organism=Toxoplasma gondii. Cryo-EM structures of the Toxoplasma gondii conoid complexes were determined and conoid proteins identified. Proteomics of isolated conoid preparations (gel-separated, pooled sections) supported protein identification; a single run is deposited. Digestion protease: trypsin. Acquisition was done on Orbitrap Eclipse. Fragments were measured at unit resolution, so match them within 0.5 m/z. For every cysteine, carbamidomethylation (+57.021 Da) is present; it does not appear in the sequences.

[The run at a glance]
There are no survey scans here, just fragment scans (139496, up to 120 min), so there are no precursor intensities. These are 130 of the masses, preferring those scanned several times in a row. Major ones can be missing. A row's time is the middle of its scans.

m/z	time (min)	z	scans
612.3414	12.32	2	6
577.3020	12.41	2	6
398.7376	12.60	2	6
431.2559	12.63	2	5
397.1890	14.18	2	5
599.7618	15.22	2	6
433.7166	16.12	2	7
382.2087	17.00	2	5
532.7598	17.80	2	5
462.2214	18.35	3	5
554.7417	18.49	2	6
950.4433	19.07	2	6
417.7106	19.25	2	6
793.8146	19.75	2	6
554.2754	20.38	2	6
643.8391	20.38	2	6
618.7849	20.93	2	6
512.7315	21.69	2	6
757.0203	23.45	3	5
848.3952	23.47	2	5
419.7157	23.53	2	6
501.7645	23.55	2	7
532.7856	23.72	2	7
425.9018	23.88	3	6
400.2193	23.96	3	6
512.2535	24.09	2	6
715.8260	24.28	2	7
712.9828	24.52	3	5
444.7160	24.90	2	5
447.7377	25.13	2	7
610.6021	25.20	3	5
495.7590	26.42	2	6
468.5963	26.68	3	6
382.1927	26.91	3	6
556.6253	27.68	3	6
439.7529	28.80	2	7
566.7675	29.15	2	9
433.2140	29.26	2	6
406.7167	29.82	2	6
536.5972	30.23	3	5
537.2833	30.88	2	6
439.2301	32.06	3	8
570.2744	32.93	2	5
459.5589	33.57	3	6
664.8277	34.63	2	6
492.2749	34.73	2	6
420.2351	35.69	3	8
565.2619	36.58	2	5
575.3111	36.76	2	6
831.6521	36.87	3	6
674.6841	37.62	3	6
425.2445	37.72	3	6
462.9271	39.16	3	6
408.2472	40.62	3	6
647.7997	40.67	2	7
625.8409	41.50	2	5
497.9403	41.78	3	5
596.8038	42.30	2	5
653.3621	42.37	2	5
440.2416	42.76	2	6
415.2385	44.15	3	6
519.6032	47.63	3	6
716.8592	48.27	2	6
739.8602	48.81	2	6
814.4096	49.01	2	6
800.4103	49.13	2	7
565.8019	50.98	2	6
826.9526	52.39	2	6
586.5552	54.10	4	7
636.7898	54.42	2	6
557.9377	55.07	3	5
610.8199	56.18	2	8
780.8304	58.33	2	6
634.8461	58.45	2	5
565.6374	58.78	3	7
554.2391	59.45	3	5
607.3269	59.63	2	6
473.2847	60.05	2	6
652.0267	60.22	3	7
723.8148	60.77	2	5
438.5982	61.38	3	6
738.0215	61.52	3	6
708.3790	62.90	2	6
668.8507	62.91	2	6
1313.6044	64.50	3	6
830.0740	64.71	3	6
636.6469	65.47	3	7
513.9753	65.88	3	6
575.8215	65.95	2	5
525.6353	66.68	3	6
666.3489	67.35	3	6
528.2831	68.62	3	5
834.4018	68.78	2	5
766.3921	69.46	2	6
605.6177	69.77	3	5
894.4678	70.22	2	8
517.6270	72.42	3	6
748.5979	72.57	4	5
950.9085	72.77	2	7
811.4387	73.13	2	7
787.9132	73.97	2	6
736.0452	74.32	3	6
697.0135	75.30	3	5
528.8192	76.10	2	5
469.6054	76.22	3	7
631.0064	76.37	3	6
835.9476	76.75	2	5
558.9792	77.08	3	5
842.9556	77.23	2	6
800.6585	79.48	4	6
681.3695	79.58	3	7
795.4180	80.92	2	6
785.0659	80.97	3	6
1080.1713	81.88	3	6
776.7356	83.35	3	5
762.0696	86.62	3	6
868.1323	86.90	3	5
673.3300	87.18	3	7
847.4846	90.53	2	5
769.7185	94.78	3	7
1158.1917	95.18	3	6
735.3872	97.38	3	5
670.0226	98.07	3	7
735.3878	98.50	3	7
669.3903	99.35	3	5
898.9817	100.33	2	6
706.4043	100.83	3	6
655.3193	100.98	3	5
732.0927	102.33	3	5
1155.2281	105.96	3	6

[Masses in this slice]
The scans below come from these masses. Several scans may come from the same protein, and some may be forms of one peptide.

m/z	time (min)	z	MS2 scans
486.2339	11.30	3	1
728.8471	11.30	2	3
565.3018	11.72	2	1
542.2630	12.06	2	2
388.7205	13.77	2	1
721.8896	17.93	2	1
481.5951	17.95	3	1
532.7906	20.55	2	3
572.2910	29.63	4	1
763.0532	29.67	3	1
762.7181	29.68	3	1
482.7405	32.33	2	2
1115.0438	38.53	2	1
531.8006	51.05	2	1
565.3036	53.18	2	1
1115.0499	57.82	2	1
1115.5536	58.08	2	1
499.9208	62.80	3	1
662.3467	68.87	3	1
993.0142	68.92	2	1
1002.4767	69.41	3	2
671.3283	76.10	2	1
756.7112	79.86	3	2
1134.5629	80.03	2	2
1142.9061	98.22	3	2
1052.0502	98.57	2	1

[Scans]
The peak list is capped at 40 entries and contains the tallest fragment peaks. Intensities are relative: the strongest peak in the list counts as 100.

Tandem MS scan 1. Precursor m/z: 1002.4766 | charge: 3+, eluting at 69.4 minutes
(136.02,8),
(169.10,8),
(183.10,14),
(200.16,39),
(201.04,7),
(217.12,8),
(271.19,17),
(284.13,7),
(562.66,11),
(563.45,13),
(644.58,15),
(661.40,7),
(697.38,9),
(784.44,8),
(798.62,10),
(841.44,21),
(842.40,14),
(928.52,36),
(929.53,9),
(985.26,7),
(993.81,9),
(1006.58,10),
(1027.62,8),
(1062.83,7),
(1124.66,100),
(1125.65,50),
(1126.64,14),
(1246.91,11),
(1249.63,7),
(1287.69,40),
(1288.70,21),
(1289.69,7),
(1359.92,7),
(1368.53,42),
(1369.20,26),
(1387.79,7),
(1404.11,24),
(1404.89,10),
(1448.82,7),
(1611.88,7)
Candidate: AQAPFSSLETEDKNTVYPVSGSSGFGSSR (probable, 90%)
From: Protoheme ferro-lyase, putative (TGME49_258650, S8GLF8)
Fragment matches: 183.10 = b2-NH3, 200.16 = b2, 271.19 = b3, 644.58 = y13++, 661.40 = a7, 697.38 = y7, 841.44 = y9, 842.40 = y9 13C, 928.52 = y10, 929.53 = y10 13C, 1027.62 = y11, 1124.66 = y12, 1125.65 = y12 13C, 1287.69 = y13, 1288.70 = y13 13C, 1368.53 = y26++, 1387.79 = b13-NH3, 1404.11 = y27++

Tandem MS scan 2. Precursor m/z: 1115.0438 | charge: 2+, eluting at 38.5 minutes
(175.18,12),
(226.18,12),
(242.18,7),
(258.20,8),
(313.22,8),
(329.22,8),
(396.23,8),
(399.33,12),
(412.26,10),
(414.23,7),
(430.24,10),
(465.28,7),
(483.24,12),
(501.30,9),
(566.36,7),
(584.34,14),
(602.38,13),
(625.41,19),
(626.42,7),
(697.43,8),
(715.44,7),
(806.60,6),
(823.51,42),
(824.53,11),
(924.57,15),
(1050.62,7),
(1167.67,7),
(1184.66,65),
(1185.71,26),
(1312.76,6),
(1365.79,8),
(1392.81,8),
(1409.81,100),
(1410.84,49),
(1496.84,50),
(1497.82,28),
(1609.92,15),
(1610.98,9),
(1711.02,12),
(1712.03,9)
Candidate: STSATATLSPQPYTPTPESHR (secure, 99%)
From: Calcium-dependent protein kinase 1 (CDPK2A, S8F5F3)
Fragment matches: 175.18 = y1, 258.20 = b3-H2O, 329.22 = b4-H2O, 399.33 = y3, 430.24 = b5-H2O, 501.30 = b6-H2O, 602.38 = b7-H2O, 625.41 = y5, 626.42 = y5 13C, 715.44 = b8-H2O, 806.60 = y7-NH3, 823.51 = y7, 824.53 = y7 13C, 924.57 = y8, 1167.67 = y10-NH3, 1184.66 = y10, 1185.71 = y10 13C, 1312.76 = y11, 1392.81 = y12-NH3, 1409.81 = y12, 1410.84 = y12 13C, 1496.84 = y13, 1497.82 = y13 13C, 1609.92 = y14, 1610.98 = y14 13C, 1711.02 = y15, 1712.03 = y15 13C

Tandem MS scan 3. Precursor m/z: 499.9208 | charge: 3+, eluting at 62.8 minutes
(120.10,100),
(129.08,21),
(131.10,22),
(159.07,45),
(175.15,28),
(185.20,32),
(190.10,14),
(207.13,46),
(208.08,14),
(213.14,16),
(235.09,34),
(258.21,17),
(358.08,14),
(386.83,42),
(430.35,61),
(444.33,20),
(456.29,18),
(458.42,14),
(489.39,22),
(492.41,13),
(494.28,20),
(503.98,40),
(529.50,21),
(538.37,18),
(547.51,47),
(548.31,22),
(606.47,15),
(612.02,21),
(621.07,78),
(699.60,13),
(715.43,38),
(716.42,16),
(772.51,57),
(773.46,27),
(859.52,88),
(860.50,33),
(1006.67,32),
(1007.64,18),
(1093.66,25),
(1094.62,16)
Candidate: TGVFSFSGPEWKR (secure, 99%)
From: Calcium-dependent protein kinase 1 (CDPK2A, S8F5F3)
Fragment matches: 120.10 = imm. F, 131.10 = a2, 175.15 = y1, 258.21 = b3, 386.83 = y6++, 430.35 = y7++, 489.39 = y3, 492.41 = b5, 494.28 = parent-H2O+++, 503.98 = y8++, 538.37 = y9-H2O++, 547.51 = y9++, 612.02 = y10-H2O++, 621.07 = y10++, 715.43 = y5, 716.42 = y5 13C, 772.51 = y6, 773.46 = y6 13C, 859.52 = y7, 860.50 = y7 13C, 1006.67 = y8, 1007.64 = y8 13C, 1093.66 = y9, 1094.62 = y9 13C

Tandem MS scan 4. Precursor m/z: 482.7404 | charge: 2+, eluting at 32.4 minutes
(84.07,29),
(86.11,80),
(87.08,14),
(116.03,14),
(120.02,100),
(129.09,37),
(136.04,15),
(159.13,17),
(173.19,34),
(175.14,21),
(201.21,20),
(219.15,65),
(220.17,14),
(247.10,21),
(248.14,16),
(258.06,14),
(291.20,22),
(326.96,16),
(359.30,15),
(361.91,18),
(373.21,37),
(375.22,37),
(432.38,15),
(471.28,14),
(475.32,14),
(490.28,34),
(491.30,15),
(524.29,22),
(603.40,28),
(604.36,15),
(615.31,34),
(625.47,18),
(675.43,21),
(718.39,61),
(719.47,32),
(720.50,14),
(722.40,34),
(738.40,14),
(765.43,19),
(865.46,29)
Candidate: VFDLDGNGK (secure, 99%)
From: Calcium-dependent protein kinase 1 (CDPK2A, S8F5F3)
Fragment matches: 86.11 = imm. L/I, 120.02 = imm. F, 129.09 = y1-H2O, 219.15 = a2, 247.10 = b2, 375.22 = y4, 475.32 = b4, 490.28 = y5, 491.30 = y5 13C, 603.40 = y6, 718.39 = y7, 719.47 = y7 13C, 865.46 = y8

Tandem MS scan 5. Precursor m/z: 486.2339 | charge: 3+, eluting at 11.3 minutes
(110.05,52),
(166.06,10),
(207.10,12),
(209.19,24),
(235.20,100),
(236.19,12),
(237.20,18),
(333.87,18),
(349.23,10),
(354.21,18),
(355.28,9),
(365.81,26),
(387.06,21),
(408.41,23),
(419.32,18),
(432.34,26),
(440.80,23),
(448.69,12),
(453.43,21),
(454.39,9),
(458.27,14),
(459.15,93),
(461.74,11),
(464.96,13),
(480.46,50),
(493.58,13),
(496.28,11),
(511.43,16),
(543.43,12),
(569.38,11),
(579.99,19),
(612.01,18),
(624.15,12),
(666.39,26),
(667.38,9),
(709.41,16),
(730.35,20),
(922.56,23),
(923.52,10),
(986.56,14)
Candidate: HPHVAGQPHM[Oxidation]SSR (secure, 99%)
From: Calcium-dependent protein kinase 1 (CDPK2A, S8F5F3)
Fragment matches: 110.05 = imm. H, 207.10 = a2, 235.20 = b2, 349.23 = y3, 354.21 = b3-H2O, 365.81 = y6++, 408.41 = y11+++, 440.80 = y12+++, 458.27 = y8++, 480.46 = parent-H2O+++, 496.28 = y4, 543.43 = y10++, 612.01 = y11++, 709.41 = b7-H2O, 730.35 = y6, 986.56 = y9

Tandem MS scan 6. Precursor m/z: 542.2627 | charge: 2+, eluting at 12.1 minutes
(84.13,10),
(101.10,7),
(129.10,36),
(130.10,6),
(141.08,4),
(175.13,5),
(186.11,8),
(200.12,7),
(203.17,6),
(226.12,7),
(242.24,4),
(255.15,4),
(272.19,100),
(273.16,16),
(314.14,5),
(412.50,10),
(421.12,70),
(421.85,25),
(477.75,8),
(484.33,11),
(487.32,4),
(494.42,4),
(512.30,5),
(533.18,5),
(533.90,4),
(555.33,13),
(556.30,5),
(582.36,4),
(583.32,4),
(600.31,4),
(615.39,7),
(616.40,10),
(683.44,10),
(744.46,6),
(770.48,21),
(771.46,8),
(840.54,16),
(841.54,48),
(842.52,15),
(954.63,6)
Candidate: GGAQSQAPDPR (secure, 98%)
From: Calcium-dependent protein kinase 1 (CDPK2A, S8F5F3)
Fragment matches: 175.13 = y1, 186.11 = b3, 255.15 = y2-NH3, 272.19 = y2, 314.14 = b4, 484.33 = y4, 512.30 = b6-NH3, 555.33 = y5, 556.30 = y5 13C, 582.36 = b7-H2O, 583.32 = b7-NH3, 600.31 = b7, 683.44 = y6, 770.48 = y7, 771.46 = y7 13C

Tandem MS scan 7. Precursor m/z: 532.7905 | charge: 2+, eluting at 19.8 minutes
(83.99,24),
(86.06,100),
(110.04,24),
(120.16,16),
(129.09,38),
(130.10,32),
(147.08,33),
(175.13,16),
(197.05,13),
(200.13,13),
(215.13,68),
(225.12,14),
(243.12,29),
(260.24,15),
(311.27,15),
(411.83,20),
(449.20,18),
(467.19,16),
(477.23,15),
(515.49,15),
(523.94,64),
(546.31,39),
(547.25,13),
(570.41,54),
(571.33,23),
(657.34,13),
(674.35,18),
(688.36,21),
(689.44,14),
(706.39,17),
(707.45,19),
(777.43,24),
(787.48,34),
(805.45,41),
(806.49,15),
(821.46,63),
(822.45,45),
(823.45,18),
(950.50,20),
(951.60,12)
Candidate: ELDHPNVIK (secure, 99%)
From: Calcium-dependent protein kinase 1 (CDPK2A, S8F5F3)
Fragment matches: 86.06 = imm. L/I, 110.04 = imm. H, 129.09 = y1-H2O, 147.08 = y1, 215.13 = a2, 225.12 = b2-H2O, 243.12 = b2, 260.24 = y2, 411.83 = y7++, 477.23 = b4-H2O, 523.94 = parent-H2O++, 570.41 = y5, 571.33 = y5 13C, 688.36 = b6-H2O, 706.39 = b6, 707.45 = y6, 777.43 = a7, 787.48 = b7-H2O, 805.45 = b7, 806.49 = b7 13C, 822.45 = y7, 823.45 = y7 13C

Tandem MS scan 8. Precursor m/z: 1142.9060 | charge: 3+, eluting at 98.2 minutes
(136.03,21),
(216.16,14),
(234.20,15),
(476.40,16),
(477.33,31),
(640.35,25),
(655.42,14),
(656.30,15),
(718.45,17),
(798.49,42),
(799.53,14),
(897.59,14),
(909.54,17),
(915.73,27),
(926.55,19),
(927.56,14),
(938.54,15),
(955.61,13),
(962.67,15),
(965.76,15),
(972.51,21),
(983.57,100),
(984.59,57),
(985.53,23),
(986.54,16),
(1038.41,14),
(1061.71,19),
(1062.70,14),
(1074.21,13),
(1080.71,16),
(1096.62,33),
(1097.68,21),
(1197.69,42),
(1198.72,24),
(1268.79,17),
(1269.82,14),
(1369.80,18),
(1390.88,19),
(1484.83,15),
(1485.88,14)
Candidate: SKFILENTGALTDFYEIDTATLGQGTYGSVSK (secure, 99%)
From: Calcium-dependent protein kinase 1 (CDPK2A, S8F5F3)
Fragment matches: 136.03 = imm. Y, 216.16 = b2, 234.20 = y2, 476.40 = b4, 477.33 = y5, 640.35 = y6, 718.45 = b6, 798.49 = y8, 909.54 = y9-NH3, 915.73 = b16++, 926.55 = y9, 927.56 = y9 13C, 983.57 = y10, 984.59 = y10 13C, 1061.71 = b10, 1062.70 = b10 13C, 1096.62 = y11, 1097.68 = y11 13C, 1197.69 = y12, 1198.72 = y12 13C, 1268.79 = y13, 1269.82 = y13 13C, 1369.80 = y14, 1390.88 = b13, 1484.83 = y15, 1485.88 = y15 13C

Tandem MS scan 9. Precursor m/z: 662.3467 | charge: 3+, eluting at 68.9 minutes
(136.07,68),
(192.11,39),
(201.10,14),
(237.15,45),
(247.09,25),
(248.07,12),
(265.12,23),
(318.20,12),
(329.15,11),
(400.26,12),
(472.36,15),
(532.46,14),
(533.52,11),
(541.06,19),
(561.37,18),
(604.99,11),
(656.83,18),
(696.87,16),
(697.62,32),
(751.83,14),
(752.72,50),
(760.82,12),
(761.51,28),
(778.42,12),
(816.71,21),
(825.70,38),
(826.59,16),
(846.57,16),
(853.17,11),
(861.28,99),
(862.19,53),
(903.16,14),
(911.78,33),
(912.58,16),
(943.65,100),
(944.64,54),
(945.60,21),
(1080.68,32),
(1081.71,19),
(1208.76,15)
Candidate: YTAEQALQHPWVTTLAR (secure, 99%)
From: Calcium-dependent protein kinase 1 (CDPK2A, S8F5F3)
Fragment matches: 136.07 = imm. Y, 237.15 = a2, 247.09 = b2-H2O, 265.12 = b2, 318.20 = b3-H2O, 472.36 = y8++, 541.06 = y9++, 561.37 = y5, 604.99 = y10++, 696.87 = y12++, 760.82 = y13++, 816.71 = y14-H2O++, 825.70 = y14++, 846.57 = y7, 861.28 = y15++, 911.78 = y16++, 943.65 = y8, 944.64 = y8 13C, 1080.68 = y9, 1081.71 = y9 13C, 1208.76 = y10

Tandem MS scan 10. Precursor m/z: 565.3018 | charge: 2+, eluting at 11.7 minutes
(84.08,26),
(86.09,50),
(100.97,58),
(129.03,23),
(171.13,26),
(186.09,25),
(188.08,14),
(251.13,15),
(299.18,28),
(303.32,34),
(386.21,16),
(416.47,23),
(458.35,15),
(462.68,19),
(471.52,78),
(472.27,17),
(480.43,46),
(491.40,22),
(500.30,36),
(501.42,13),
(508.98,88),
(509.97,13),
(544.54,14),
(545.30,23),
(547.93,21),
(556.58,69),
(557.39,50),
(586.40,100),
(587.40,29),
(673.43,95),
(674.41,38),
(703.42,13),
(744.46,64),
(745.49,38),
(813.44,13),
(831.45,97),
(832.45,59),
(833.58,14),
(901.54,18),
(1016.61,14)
Candidate: LGQSASPADRK (secure, 99%)
From: Calcium-dependent protein kinase 1 (CDPK2A, S8F5F3)
Fragment matches: 171.13 = b2, 299.18 = b3, 303.32 = y2, 386.21 = b4, 416.47 = y8++, 480.43 = y9++, 508.98 = y10++, 556.58 = parent-H2O++, 586.40 = y5, 587.40 = y5 13C, 673.43 = y6, 674.41 = y6 13C, 744.46 = y7, 745.49 = y7 13C, 813.44 = y8-H2O, 831.45 = y8, 832.45 = y8 13C, 1016.61 = y10

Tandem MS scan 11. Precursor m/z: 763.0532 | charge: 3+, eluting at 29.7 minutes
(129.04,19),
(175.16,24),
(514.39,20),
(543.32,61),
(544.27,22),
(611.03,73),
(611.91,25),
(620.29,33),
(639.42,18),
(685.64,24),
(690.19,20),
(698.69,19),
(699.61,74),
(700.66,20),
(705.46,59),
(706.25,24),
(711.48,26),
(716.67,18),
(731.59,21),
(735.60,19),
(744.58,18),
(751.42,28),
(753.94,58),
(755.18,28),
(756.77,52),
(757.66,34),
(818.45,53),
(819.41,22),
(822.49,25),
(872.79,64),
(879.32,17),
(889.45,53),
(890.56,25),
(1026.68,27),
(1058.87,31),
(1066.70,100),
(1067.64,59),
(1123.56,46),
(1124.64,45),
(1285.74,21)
Candidate: AVVQRPTLGSGPPHACDSPSPR as its M+1 isotope (probable, 90%)
From: Calcium-dependent protein kinase 1 (CDPK2A, S8F5F3)
Fragment matches: 175.16 = y1, 543.32 = y5, 544.27 = y5 13C, 611.03 = y11++, 639.42 = y12++, 699.61 = b14++, 711.48 = y14++, 756.77 = parent-H2O+++, 818.45 = y7, 819.41 = y7 13C, 872.79 = b17++, 889.45 = y8, 890.56 = y8 13C, 1026.68 = y9, 1058.87 = y20++, 1066.70 = b11, 1067.64 = b11 13C, 1123.56 = y10

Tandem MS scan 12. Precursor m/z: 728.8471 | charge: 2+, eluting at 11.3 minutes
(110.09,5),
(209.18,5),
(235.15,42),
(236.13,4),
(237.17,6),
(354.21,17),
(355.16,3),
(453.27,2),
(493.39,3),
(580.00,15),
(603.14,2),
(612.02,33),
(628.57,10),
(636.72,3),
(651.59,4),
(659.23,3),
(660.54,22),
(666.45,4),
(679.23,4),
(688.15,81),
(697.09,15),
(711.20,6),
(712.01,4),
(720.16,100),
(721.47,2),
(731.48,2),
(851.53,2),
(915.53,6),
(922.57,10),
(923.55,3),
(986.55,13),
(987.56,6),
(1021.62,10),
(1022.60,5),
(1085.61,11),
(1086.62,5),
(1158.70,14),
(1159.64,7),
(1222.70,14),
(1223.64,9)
The same neutral mass as scan 5, in a different charge state and at about the same time. Shared peaks include scan 5's b2, y9 and y11++.
Candidate: HPHVAGQPHM[Oxidation]SSR (probable, 90%)
From: Calcium-dependent protein kinase 1 (CDPK2A, S8F5F3)
Fragment matches: 235.15 = b2, 354.21 = b3-H2O, 355.16 = b3-H2O 13C, 453.27 = b4-H2O, 612.02 = y11++, 651.59 = y12-H2O++, 660.54 = y12++, 720.16 = parent-H2O++, 915.53 = y8, 986.55 = y9, 987.56 = y9 13C, 1085.61 = y10, 1086.62 = y10 13C, 1222.70 = y11, 1223.64 = y11 13C

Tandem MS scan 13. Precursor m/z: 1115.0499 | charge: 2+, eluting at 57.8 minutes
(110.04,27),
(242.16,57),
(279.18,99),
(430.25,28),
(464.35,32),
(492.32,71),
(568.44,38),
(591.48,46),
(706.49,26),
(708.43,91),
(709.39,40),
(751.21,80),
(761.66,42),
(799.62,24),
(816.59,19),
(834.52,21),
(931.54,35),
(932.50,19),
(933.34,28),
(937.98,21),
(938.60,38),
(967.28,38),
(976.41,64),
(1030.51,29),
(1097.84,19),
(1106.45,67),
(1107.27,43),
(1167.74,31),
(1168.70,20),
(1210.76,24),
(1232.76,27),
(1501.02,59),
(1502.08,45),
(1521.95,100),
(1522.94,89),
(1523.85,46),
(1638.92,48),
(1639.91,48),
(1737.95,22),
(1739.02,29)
Candidate: VAAIHVDQYGRPVDPSTGSPY (secure, 99%)
From: Transmembrane protein (TGME49_248260, A0A125YVE8)
Fragment matches: 110.04 = imm. H, 242.16 = b3, 279.18 = y2, 464.35 = a5, 492.32 = b5, 591.48 = b6, 706.49 = b7, 708.43 = y7, 709.39 = y7 13C, 761.66 = b14++, 816.59 = b8-H2O, 834.52 = b8, 937.98 = y17++, 976.41 = b19++, 1106.45 = parent-H2O++, 1210.76 = b11, 1232.76 = y12, 1521.95 = b14, 1522.94 = b14 13C, 1523.85 = y14, 1638.92 = y15, 1639.91 = y15 13C, 1737.95 = y16, 1739.02 = y16 13C

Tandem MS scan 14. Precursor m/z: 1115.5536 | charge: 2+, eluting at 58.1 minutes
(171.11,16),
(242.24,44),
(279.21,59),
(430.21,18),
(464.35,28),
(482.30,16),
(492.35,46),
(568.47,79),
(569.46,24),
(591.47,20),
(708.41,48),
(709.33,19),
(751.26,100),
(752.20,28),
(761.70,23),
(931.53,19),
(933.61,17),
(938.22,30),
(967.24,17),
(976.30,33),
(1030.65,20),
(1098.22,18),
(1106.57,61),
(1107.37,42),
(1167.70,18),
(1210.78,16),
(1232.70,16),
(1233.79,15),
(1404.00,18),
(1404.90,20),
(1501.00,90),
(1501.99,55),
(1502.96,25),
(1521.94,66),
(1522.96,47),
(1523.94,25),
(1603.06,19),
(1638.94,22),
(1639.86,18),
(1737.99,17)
Candidate: VAAIHVDQYGRPVDPSTGSPY as its M+1 isotope (secure, 99%)
From: Transmembrane protein (TGME49_248260, A0A125YVE8)
Fragment matches: 171.11 = b2, 242.24 = b3, 279.21 = y2, 464.35 = a5, 492.35 = b5, 591.47 = b6, 708.41 = y7, 709.33 = y7 13C, 761.70 = b14++, 938.22 = y17++, 967.24 = b19-H2O++, 976.30 = b19++, 1210.78 = b11, 1232.70 = y12, 1233.79 = y12 13C, 1521.94 = b14, 1522.96 = b14 13C, 1638.94 = y15, 1639.86 = y15 13C, 1737.99 = y16

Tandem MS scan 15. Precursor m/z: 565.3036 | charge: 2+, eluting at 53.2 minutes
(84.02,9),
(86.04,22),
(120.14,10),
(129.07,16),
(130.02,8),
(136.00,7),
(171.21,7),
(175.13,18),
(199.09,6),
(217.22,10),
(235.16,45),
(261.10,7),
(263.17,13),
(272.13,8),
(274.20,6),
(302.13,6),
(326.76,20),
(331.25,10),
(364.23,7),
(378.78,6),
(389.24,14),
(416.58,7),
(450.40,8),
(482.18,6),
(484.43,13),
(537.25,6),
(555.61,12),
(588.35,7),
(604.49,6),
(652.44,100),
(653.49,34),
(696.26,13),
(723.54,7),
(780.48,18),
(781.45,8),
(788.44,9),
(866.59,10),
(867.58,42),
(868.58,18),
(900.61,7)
Candidate: DFSGAPAPLVR (secure, 99%)
From: Protoheme ferro-lyase, putative (TGME49_258650, S8GLF8)
Fragment matches: 86.04 = imm. L/I, 120.14 = imm. F, 175.13 = y1, 235.16 = a2, 263.17 = b2, 274.20 = y2, 326.76 = y6++, 389.24 = b4-H2O, 484.43 = y4, 652.44 = y6, 653.49 = y6 13C, 723.54 = y7, 780.48 = y8, 781.45 = y8 13C, 867.58 = y9, 868.58 = y9 13C

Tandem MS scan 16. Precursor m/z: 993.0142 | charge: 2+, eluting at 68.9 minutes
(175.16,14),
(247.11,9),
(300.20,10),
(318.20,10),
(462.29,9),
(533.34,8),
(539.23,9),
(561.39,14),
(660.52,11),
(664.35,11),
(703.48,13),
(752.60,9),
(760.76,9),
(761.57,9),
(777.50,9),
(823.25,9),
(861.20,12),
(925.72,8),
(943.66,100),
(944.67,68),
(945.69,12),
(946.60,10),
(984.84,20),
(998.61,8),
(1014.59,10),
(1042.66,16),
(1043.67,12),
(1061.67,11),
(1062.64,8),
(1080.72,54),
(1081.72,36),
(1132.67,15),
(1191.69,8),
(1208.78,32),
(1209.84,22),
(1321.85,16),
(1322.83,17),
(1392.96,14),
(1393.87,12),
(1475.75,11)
Same neutral mass as scan 9, in a different charge state and at about the same time. Shared peaks include scan 9's y5, y8, y9, y10 and y15++.
Candidate: YTAEQALQHPWVTTLAR (secure, 99%)
From: Calcium-dependent protein kinase 1 (CDPK2A, S8F5F3)
Fragment matches: 175.16 = y1, 247.11 = b2-H2O, 318.20 = b3-H2O, 561.39 = y5, 660.52 = y6, 664.35 = b6, 777.50 = b7, 861.20 = y15++, 925.72 = y8-H2O, 943.66 = y8, 944.67 = y8 13C, 1014.59 = a9, 1042.66 = b9, 1043.67 = b9 13C, 1080.72 = y9, 1081.72 = y9 13C, 1191.69 = y10-NH3, 1208.78 = y10, 1209.84 = y10 13C, 1321.85 = y11, 1322.83 = y11 13C, 1392.96 = y12, 1393.87 = y12 13C

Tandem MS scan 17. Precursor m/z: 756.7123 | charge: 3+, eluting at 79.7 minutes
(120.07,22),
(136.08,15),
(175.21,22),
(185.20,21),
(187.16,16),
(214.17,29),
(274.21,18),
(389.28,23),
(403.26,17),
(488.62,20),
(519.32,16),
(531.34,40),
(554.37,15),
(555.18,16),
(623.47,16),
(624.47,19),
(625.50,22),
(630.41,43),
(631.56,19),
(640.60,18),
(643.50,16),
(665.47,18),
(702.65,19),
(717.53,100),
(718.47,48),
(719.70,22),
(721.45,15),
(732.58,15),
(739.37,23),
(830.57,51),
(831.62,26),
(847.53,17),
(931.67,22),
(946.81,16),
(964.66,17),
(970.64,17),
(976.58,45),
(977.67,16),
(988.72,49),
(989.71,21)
Candidate: QIFM[Oxidation]TLDVDNSGTLSVQEVR (secure, 99%)
From: Calcium-dependent protein kinase 1 (CDPK2A, S8F5F3)
Fragment matches: 120.07 = imm. F, 175.21 = y1, 214.17 = a2, 274.21 = y2, 389.28 = b3, 403.26 = y3, 519.32 = b4-NH3, 531.34 = y4, 630.41 = y5, 631.56 = y5 13C, 702.65 = y13++, 717.53 = y6, 718.47 = y6 13C, 830.57 = y7, 831.62 = y7 13C, 847.53 = b7-H2O, 931.67 = y8, 964.66 = b8, 970.64 = y9-H2O, 988.72 = y9, 989.71 = y9 13C

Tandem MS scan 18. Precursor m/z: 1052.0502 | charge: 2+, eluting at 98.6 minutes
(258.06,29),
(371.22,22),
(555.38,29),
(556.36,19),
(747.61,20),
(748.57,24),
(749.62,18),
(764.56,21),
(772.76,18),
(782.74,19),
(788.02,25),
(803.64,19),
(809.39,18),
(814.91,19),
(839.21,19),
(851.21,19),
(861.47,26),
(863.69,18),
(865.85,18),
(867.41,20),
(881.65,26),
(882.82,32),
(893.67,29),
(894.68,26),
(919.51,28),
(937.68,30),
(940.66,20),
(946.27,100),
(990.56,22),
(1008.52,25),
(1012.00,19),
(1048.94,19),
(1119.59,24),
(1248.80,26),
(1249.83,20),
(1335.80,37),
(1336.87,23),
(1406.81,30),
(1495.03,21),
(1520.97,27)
Candidate: VLPCLNASEEATAAVFAIAR (probable, 90%)
From: Protoheme ferro-lyase, putative (TGME49_258650, S8GLF8)
Fragment matches: 555.38 = a5, 747.61 = y7, 919.51 = y9, 946.27 = y18++, 990.56 = y10, 1119.59 = y11, 1248.80 = y12, 1249.83 = y12 13C, 1335.80 = y13, 1336.87 = y13 13C, 1406.81 = y14, 1520.97 = y15

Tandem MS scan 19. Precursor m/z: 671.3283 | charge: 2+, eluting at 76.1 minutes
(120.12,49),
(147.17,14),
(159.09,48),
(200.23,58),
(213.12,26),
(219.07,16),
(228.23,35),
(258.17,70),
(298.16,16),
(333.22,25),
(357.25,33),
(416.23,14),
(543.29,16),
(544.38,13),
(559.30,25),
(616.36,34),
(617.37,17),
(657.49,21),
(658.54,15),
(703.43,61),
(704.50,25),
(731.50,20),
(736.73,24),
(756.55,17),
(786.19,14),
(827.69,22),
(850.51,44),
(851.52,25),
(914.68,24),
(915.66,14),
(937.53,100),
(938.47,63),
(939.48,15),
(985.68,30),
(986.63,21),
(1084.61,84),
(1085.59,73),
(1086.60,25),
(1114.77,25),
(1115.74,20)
Compared with scan 3, this peptide measures about 156.10 Da lighter. The peaks in common include that scan's b3. Moved by the same mass: that scan's y3 to 333.22 (y2 here), y5 to 559.30 (y4 here), y6 to 616.36 (y5 here), y7 to 703.43 (y6 here), y8 to 850.51 (y7 here).
Candidate: TGVFSFSGPEWK (secure, 99%)
From: Calcium-dependent protein kinase 1 (CDPK2A, S8F5F3)
Fragment matches: 120.12 = imm. F, 147.17 = y1, 258.17 = b3, 333.22 = y2, 559.30 = y4, 616.36 = y5, 617.37 = y5 13C, 703.43 = y6, 704.50 = y6 13C, 850.51 = y7, 851.52 = y7 13C, 937.53 = y8, 938.47 = y8 13C, 1084.61 = y9, 1085.59 = y9 13C

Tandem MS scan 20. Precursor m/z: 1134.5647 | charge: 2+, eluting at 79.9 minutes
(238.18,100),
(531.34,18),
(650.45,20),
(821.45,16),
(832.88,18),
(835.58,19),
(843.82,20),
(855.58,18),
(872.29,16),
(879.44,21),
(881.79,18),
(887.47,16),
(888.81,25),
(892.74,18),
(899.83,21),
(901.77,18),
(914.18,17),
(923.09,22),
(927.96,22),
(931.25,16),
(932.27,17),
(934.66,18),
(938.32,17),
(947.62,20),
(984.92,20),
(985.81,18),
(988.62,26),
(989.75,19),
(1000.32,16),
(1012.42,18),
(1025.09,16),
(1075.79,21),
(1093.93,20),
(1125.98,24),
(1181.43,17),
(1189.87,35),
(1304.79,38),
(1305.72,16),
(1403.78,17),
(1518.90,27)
Candidate: QIFM[Oxidation]TLDVDNSGTLSVQEVR (probable, 90%)
From: Calcium-dependent protein kinase 1 (CDPK2A, S8F5F3)
Fragment matches: 531.34 = y4, 947.62 = b8-NH3, 988.62 = y9, 989.75 = y9 13C, 1075.79 = y10, 1125.98 = parent-H2O++, 1189.87 = y11, 1304.79 = y12, 1305.72 = y12 13C, 1403.78 = y13, 1518.90 = y14

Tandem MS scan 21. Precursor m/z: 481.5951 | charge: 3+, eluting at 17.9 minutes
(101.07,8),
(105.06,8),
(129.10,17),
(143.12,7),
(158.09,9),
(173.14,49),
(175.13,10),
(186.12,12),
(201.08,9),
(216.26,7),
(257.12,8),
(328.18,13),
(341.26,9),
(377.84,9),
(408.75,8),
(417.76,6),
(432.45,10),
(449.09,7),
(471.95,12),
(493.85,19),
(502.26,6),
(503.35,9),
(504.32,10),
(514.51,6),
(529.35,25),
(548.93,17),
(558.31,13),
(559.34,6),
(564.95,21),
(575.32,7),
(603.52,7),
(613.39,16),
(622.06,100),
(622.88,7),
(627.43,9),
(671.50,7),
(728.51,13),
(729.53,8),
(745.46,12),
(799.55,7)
Candidate: TVNAAAVASPETRR (secure, 99%)
From: Calcium-dependent protein kinase 1 (CDPK2A, S8F5F3)
Fragment matches: 101.07 = b2++, 158.09 = y1-NH3 or b3++, 173.14 = a2, 175.13 = y1, 201.08 = b2, 408.75 = y7++, 432.45 = y3, 493.85 = y9++, 529.35 = y10++, 564.95 = y11++, 622.06 = y12++, 627.43 = b7, 671.50 = y13++, 728.51 = y6-NH3, 745.46 = y6, 799.55 = y7-NH3

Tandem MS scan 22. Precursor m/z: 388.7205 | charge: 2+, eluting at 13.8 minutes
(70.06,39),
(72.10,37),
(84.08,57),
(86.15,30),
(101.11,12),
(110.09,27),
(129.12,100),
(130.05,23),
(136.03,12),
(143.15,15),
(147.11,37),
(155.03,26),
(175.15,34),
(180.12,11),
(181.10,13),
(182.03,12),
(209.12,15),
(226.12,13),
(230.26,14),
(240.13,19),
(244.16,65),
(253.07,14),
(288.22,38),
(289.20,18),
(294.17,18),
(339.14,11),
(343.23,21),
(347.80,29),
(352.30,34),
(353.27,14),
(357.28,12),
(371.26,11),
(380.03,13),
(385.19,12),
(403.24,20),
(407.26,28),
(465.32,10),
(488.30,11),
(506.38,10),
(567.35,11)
Candidate: QAAVLM[Oxidation]K (secure, 99%)
From: Calcium-dependent protein kinase 1 (CDPK2A, S8F5F3)
Fragment matches: 72.10 = imm. V, 86.15 = imm. L/I, 101.11 = a1, 129.12 = y1-H2O, 147.11 = y1, 253.07 = b3-H2O, 294.17 = y2, 352.30 = b4-H2O, 380.03 = parent-H2O++, 407.26 = y3, 465.32 = b5-H2O, 506.38 = y4

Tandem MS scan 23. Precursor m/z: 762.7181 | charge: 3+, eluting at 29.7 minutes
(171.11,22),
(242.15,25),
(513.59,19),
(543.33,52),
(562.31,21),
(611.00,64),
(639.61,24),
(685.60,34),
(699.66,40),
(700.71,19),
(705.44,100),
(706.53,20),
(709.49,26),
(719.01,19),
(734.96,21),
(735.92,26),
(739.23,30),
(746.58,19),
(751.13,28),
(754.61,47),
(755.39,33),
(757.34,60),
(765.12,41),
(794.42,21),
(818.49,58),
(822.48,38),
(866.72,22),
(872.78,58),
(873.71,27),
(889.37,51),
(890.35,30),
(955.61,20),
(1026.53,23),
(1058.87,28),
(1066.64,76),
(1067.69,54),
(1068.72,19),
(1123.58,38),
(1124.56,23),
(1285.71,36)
Candidate: AVVQRPTLGSGPPHACDSPSPR (probable, 90%)
From: Calcium-dependent protein kinase 1 (CDPK2A, S8F5F3)
Fragment matches: 171.11 = b2, 242.15 = a3, 543.33 = y5, 562.31 = y10++, 611.00 = y11++, 639.61 = y12++, 699.66 = b14++, 734.96 = b15++, 739.23 = y21+++, 818.49 = y16++ or y7, 866.72 = y17++, 872.78 = b17++, 889.37 = y8, 890.35 = y8 13C, 955.61 = b19-H2O++, 1026.53 = y9, 1058.87 = y20++, 1066.64 = b11, 1067.69 = b11 13C, 1123.58 = y10, 1124.56 = y10 13C

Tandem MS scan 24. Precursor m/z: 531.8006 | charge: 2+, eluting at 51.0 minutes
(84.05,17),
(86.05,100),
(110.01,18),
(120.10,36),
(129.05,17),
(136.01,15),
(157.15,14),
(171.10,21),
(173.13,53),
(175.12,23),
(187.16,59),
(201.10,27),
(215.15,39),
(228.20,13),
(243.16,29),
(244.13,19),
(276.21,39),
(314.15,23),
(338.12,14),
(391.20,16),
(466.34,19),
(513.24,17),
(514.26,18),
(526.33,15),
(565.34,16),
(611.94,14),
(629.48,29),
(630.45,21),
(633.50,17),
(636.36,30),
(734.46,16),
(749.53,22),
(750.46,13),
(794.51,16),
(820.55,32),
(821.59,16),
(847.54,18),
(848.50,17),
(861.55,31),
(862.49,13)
Candidate: LEALAVAGYR (secure, 99%)
From: Protoheme ferro-lyase, putative (TGME49_258650, S8GLF8)
Fragment matches: 136.01 = imm. Y, 157.15 = y1-H2O, 175.12 = y1, 215.15 = a2, 243.16 = b2, 314.15 = b3, 338.12 = y2, 466.34 = y4, 565.34 = y5, 636.36 = y6, 749.53 = y7, 750.46 = y7 13C, 820.55 = y8, 821.59 = y8 13C

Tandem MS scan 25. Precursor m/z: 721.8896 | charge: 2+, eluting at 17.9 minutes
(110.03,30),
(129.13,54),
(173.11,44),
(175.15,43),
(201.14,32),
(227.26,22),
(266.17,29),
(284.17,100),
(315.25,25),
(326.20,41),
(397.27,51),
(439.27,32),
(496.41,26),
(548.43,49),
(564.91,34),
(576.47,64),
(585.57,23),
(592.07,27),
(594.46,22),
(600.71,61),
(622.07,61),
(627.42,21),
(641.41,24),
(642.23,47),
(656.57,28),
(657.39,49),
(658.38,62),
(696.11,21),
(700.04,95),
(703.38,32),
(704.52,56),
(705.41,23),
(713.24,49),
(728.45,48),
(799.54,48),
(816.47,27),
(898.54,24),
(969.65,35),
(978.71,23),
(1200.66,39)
Same neutral mass as scan 21, in a different charge state and at about the same time. The peaks in common include that scan's b2, b7, y1, y11++ and y12++.
Candidate: TVNAAAVASPETRR (probable, 90%)
From: Calcium-dependent protein kinase 1 (CDPK2A, S8F5F3)
Fragment matches: 173.11 = a2, 175.15 = y1, 201.14 = b2, 315.25 = b3, 439.27 = b5-H2O, 564.91 = y11++, 622.07 = y12++, 627.42 = b7, 641.41 = y5-NH3, 658.38 = y5, 713.24 = parent-H2O++, 816.47 = y7, 898.54 = y8-NH3

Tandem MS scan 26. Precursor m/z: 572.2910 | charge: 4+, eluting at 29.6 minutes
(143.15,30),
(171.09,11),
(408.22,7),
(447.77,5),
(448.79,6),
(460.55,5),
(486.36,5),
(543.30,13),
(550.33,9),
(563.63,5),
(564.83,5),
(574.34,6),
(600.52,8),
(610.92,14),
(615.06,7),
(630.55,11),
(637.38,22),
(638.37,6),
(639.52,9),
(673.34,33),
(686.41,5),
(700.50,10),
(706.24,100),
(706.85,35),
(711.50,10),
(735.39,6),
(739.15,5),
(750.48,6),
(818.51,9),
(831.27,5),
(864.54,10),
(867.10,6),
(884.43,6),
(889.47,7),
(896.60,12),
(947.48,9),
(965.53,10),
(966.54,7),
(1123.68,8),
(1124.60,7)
The same neutral mass as scan 23, at another charge and at about the same time. Shared peaks include that scan's b2, y5, y8, y10, y11++, y12++ and y17++.
Candidate: AVVQRPTLGSGPPHACDSPSPR (secure, 99%)
From: Calcium-dependent protein kinase 1 (CDPK2A, S8F5F3)
Fragment matches: 143.15 = a2, 171.09 = b2, 543.30 = y5, 610.92 = y11++, 630.55 = y18+++ or y12-H2O++, 639.52 = y12++, 673.34 = y19+++, 706.24 = y20+++, 711.50 = y14++, 818.51 = y7 or y16++, 867.10 = y17++, 889.47 = y8, 1123.68 = y10, 1124.60 = y10 13C

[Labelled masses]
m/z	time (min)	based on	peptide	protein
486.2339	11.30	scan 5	HPHVAGQPHM[Oxidation]SSR	CDPK2A
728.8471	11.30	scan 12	HPHVAGQPHM[Oxidation]SSR	CDPK2A
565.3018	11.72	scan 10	LGQSASPADRK	CDPK2A
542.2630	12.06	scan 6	GGAQSQAPDPR	CDPK2A
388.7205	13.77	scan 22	QAAVLM[Oxidation]K	CDPK2A
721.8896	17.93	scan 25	TVNAAAVASPETRR	CDPK2A
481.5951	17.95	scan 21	TVNAAAVASPETRR	CDPK2A
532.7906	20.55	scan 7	ELDHPNVIK	CDPK2A
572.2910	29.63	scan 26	AVVQRPTLGSGPPHACDSPSPR	CDPK2A
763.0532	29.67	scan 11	AVVQRPTLGSGPPHACDSPSPR as its M+1 isotope	CDPK2A
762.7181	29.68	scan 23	AVVQRPTLGSGPPHACDSPSPR	CDPK2A
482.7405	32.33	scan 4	VFDLDGNGK	CDPK2A
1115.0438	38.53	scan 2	STSATATLSPQPYTPTPESHR	CDPK2A
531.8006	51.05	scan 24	LEALAVAGYR	Protoheme ferro-lyase, putative (S8GLF8)
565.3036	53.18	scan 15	DFSGAPAPLVR	Protoheme ferro-lyase, putative (S8GLF8)
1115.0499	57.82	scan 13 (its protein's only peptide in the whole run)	VAAIHVDQYGRPVDPSTGSPY	Transmembrane protein (A0A125YVE8) (rests on one peptide)
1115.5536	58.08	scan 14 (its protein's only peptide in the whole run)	VAAIHVDQYGRPVDPSTGSPY as its M+1 isotope	Transmembrane protein (A0A125YVE8) (rests on one peptide)
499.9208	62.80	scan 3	TGVFSFSGPEWKR	CDPK2A
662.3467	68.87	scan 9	YTAEQALQHPWVTTLAR	CDPK2A
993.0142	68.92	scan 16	YTAEQALQHPWVTTLAR	CDPK2A
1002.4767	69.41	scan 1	AQAPFSSLETEDKNTVYPVSGSSGFGSSR	Protoheme ferro-lyase, putative (S8GLF8)
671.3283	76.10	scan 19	TGVFSFSGPEWK	CDPK2A
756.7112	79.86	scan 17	QIFM[Oxidation]TLDVDNSGTLSVQEVR	CDPK2A
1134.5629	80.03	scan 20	QIFM[Oxidation]TLDVDNSGTLSVQEVR	CDPK2A
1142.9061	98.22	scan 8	SKFILENTGALTDFYEIDTATLGQGTYGSVSK	CDPK2A
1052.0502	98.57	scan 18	VLPCLNASEEATAAVFAIAR	Protoheme ferro-lyase, putative (S8GLF8)

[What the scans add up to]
- Scans 1, 15, 18 and 24: 4 peptides of Protoheme ferro-lyase, putative (TGME49_258650, S8GLF8). These scans cover residues 473-501, 516-526, 826-835 and 875-894 of its 913 residues.
- Scans 2, 3, 4, 5, 6, 7, 8, 9, 10, 11, 12, 16, 17, 19, 20, 21, 22, 23, 25 and 26: 14 peptides of Calcium-dependent protein kinase 1 (CDPK2A, S8F5F3). These scans cover residues 68-78, 91-101, 106-118, 174-194, 261-292, 327-335, 372-378, 486-498, 519-535, 581-600, 657-665 and 730-765 of its 786 residues.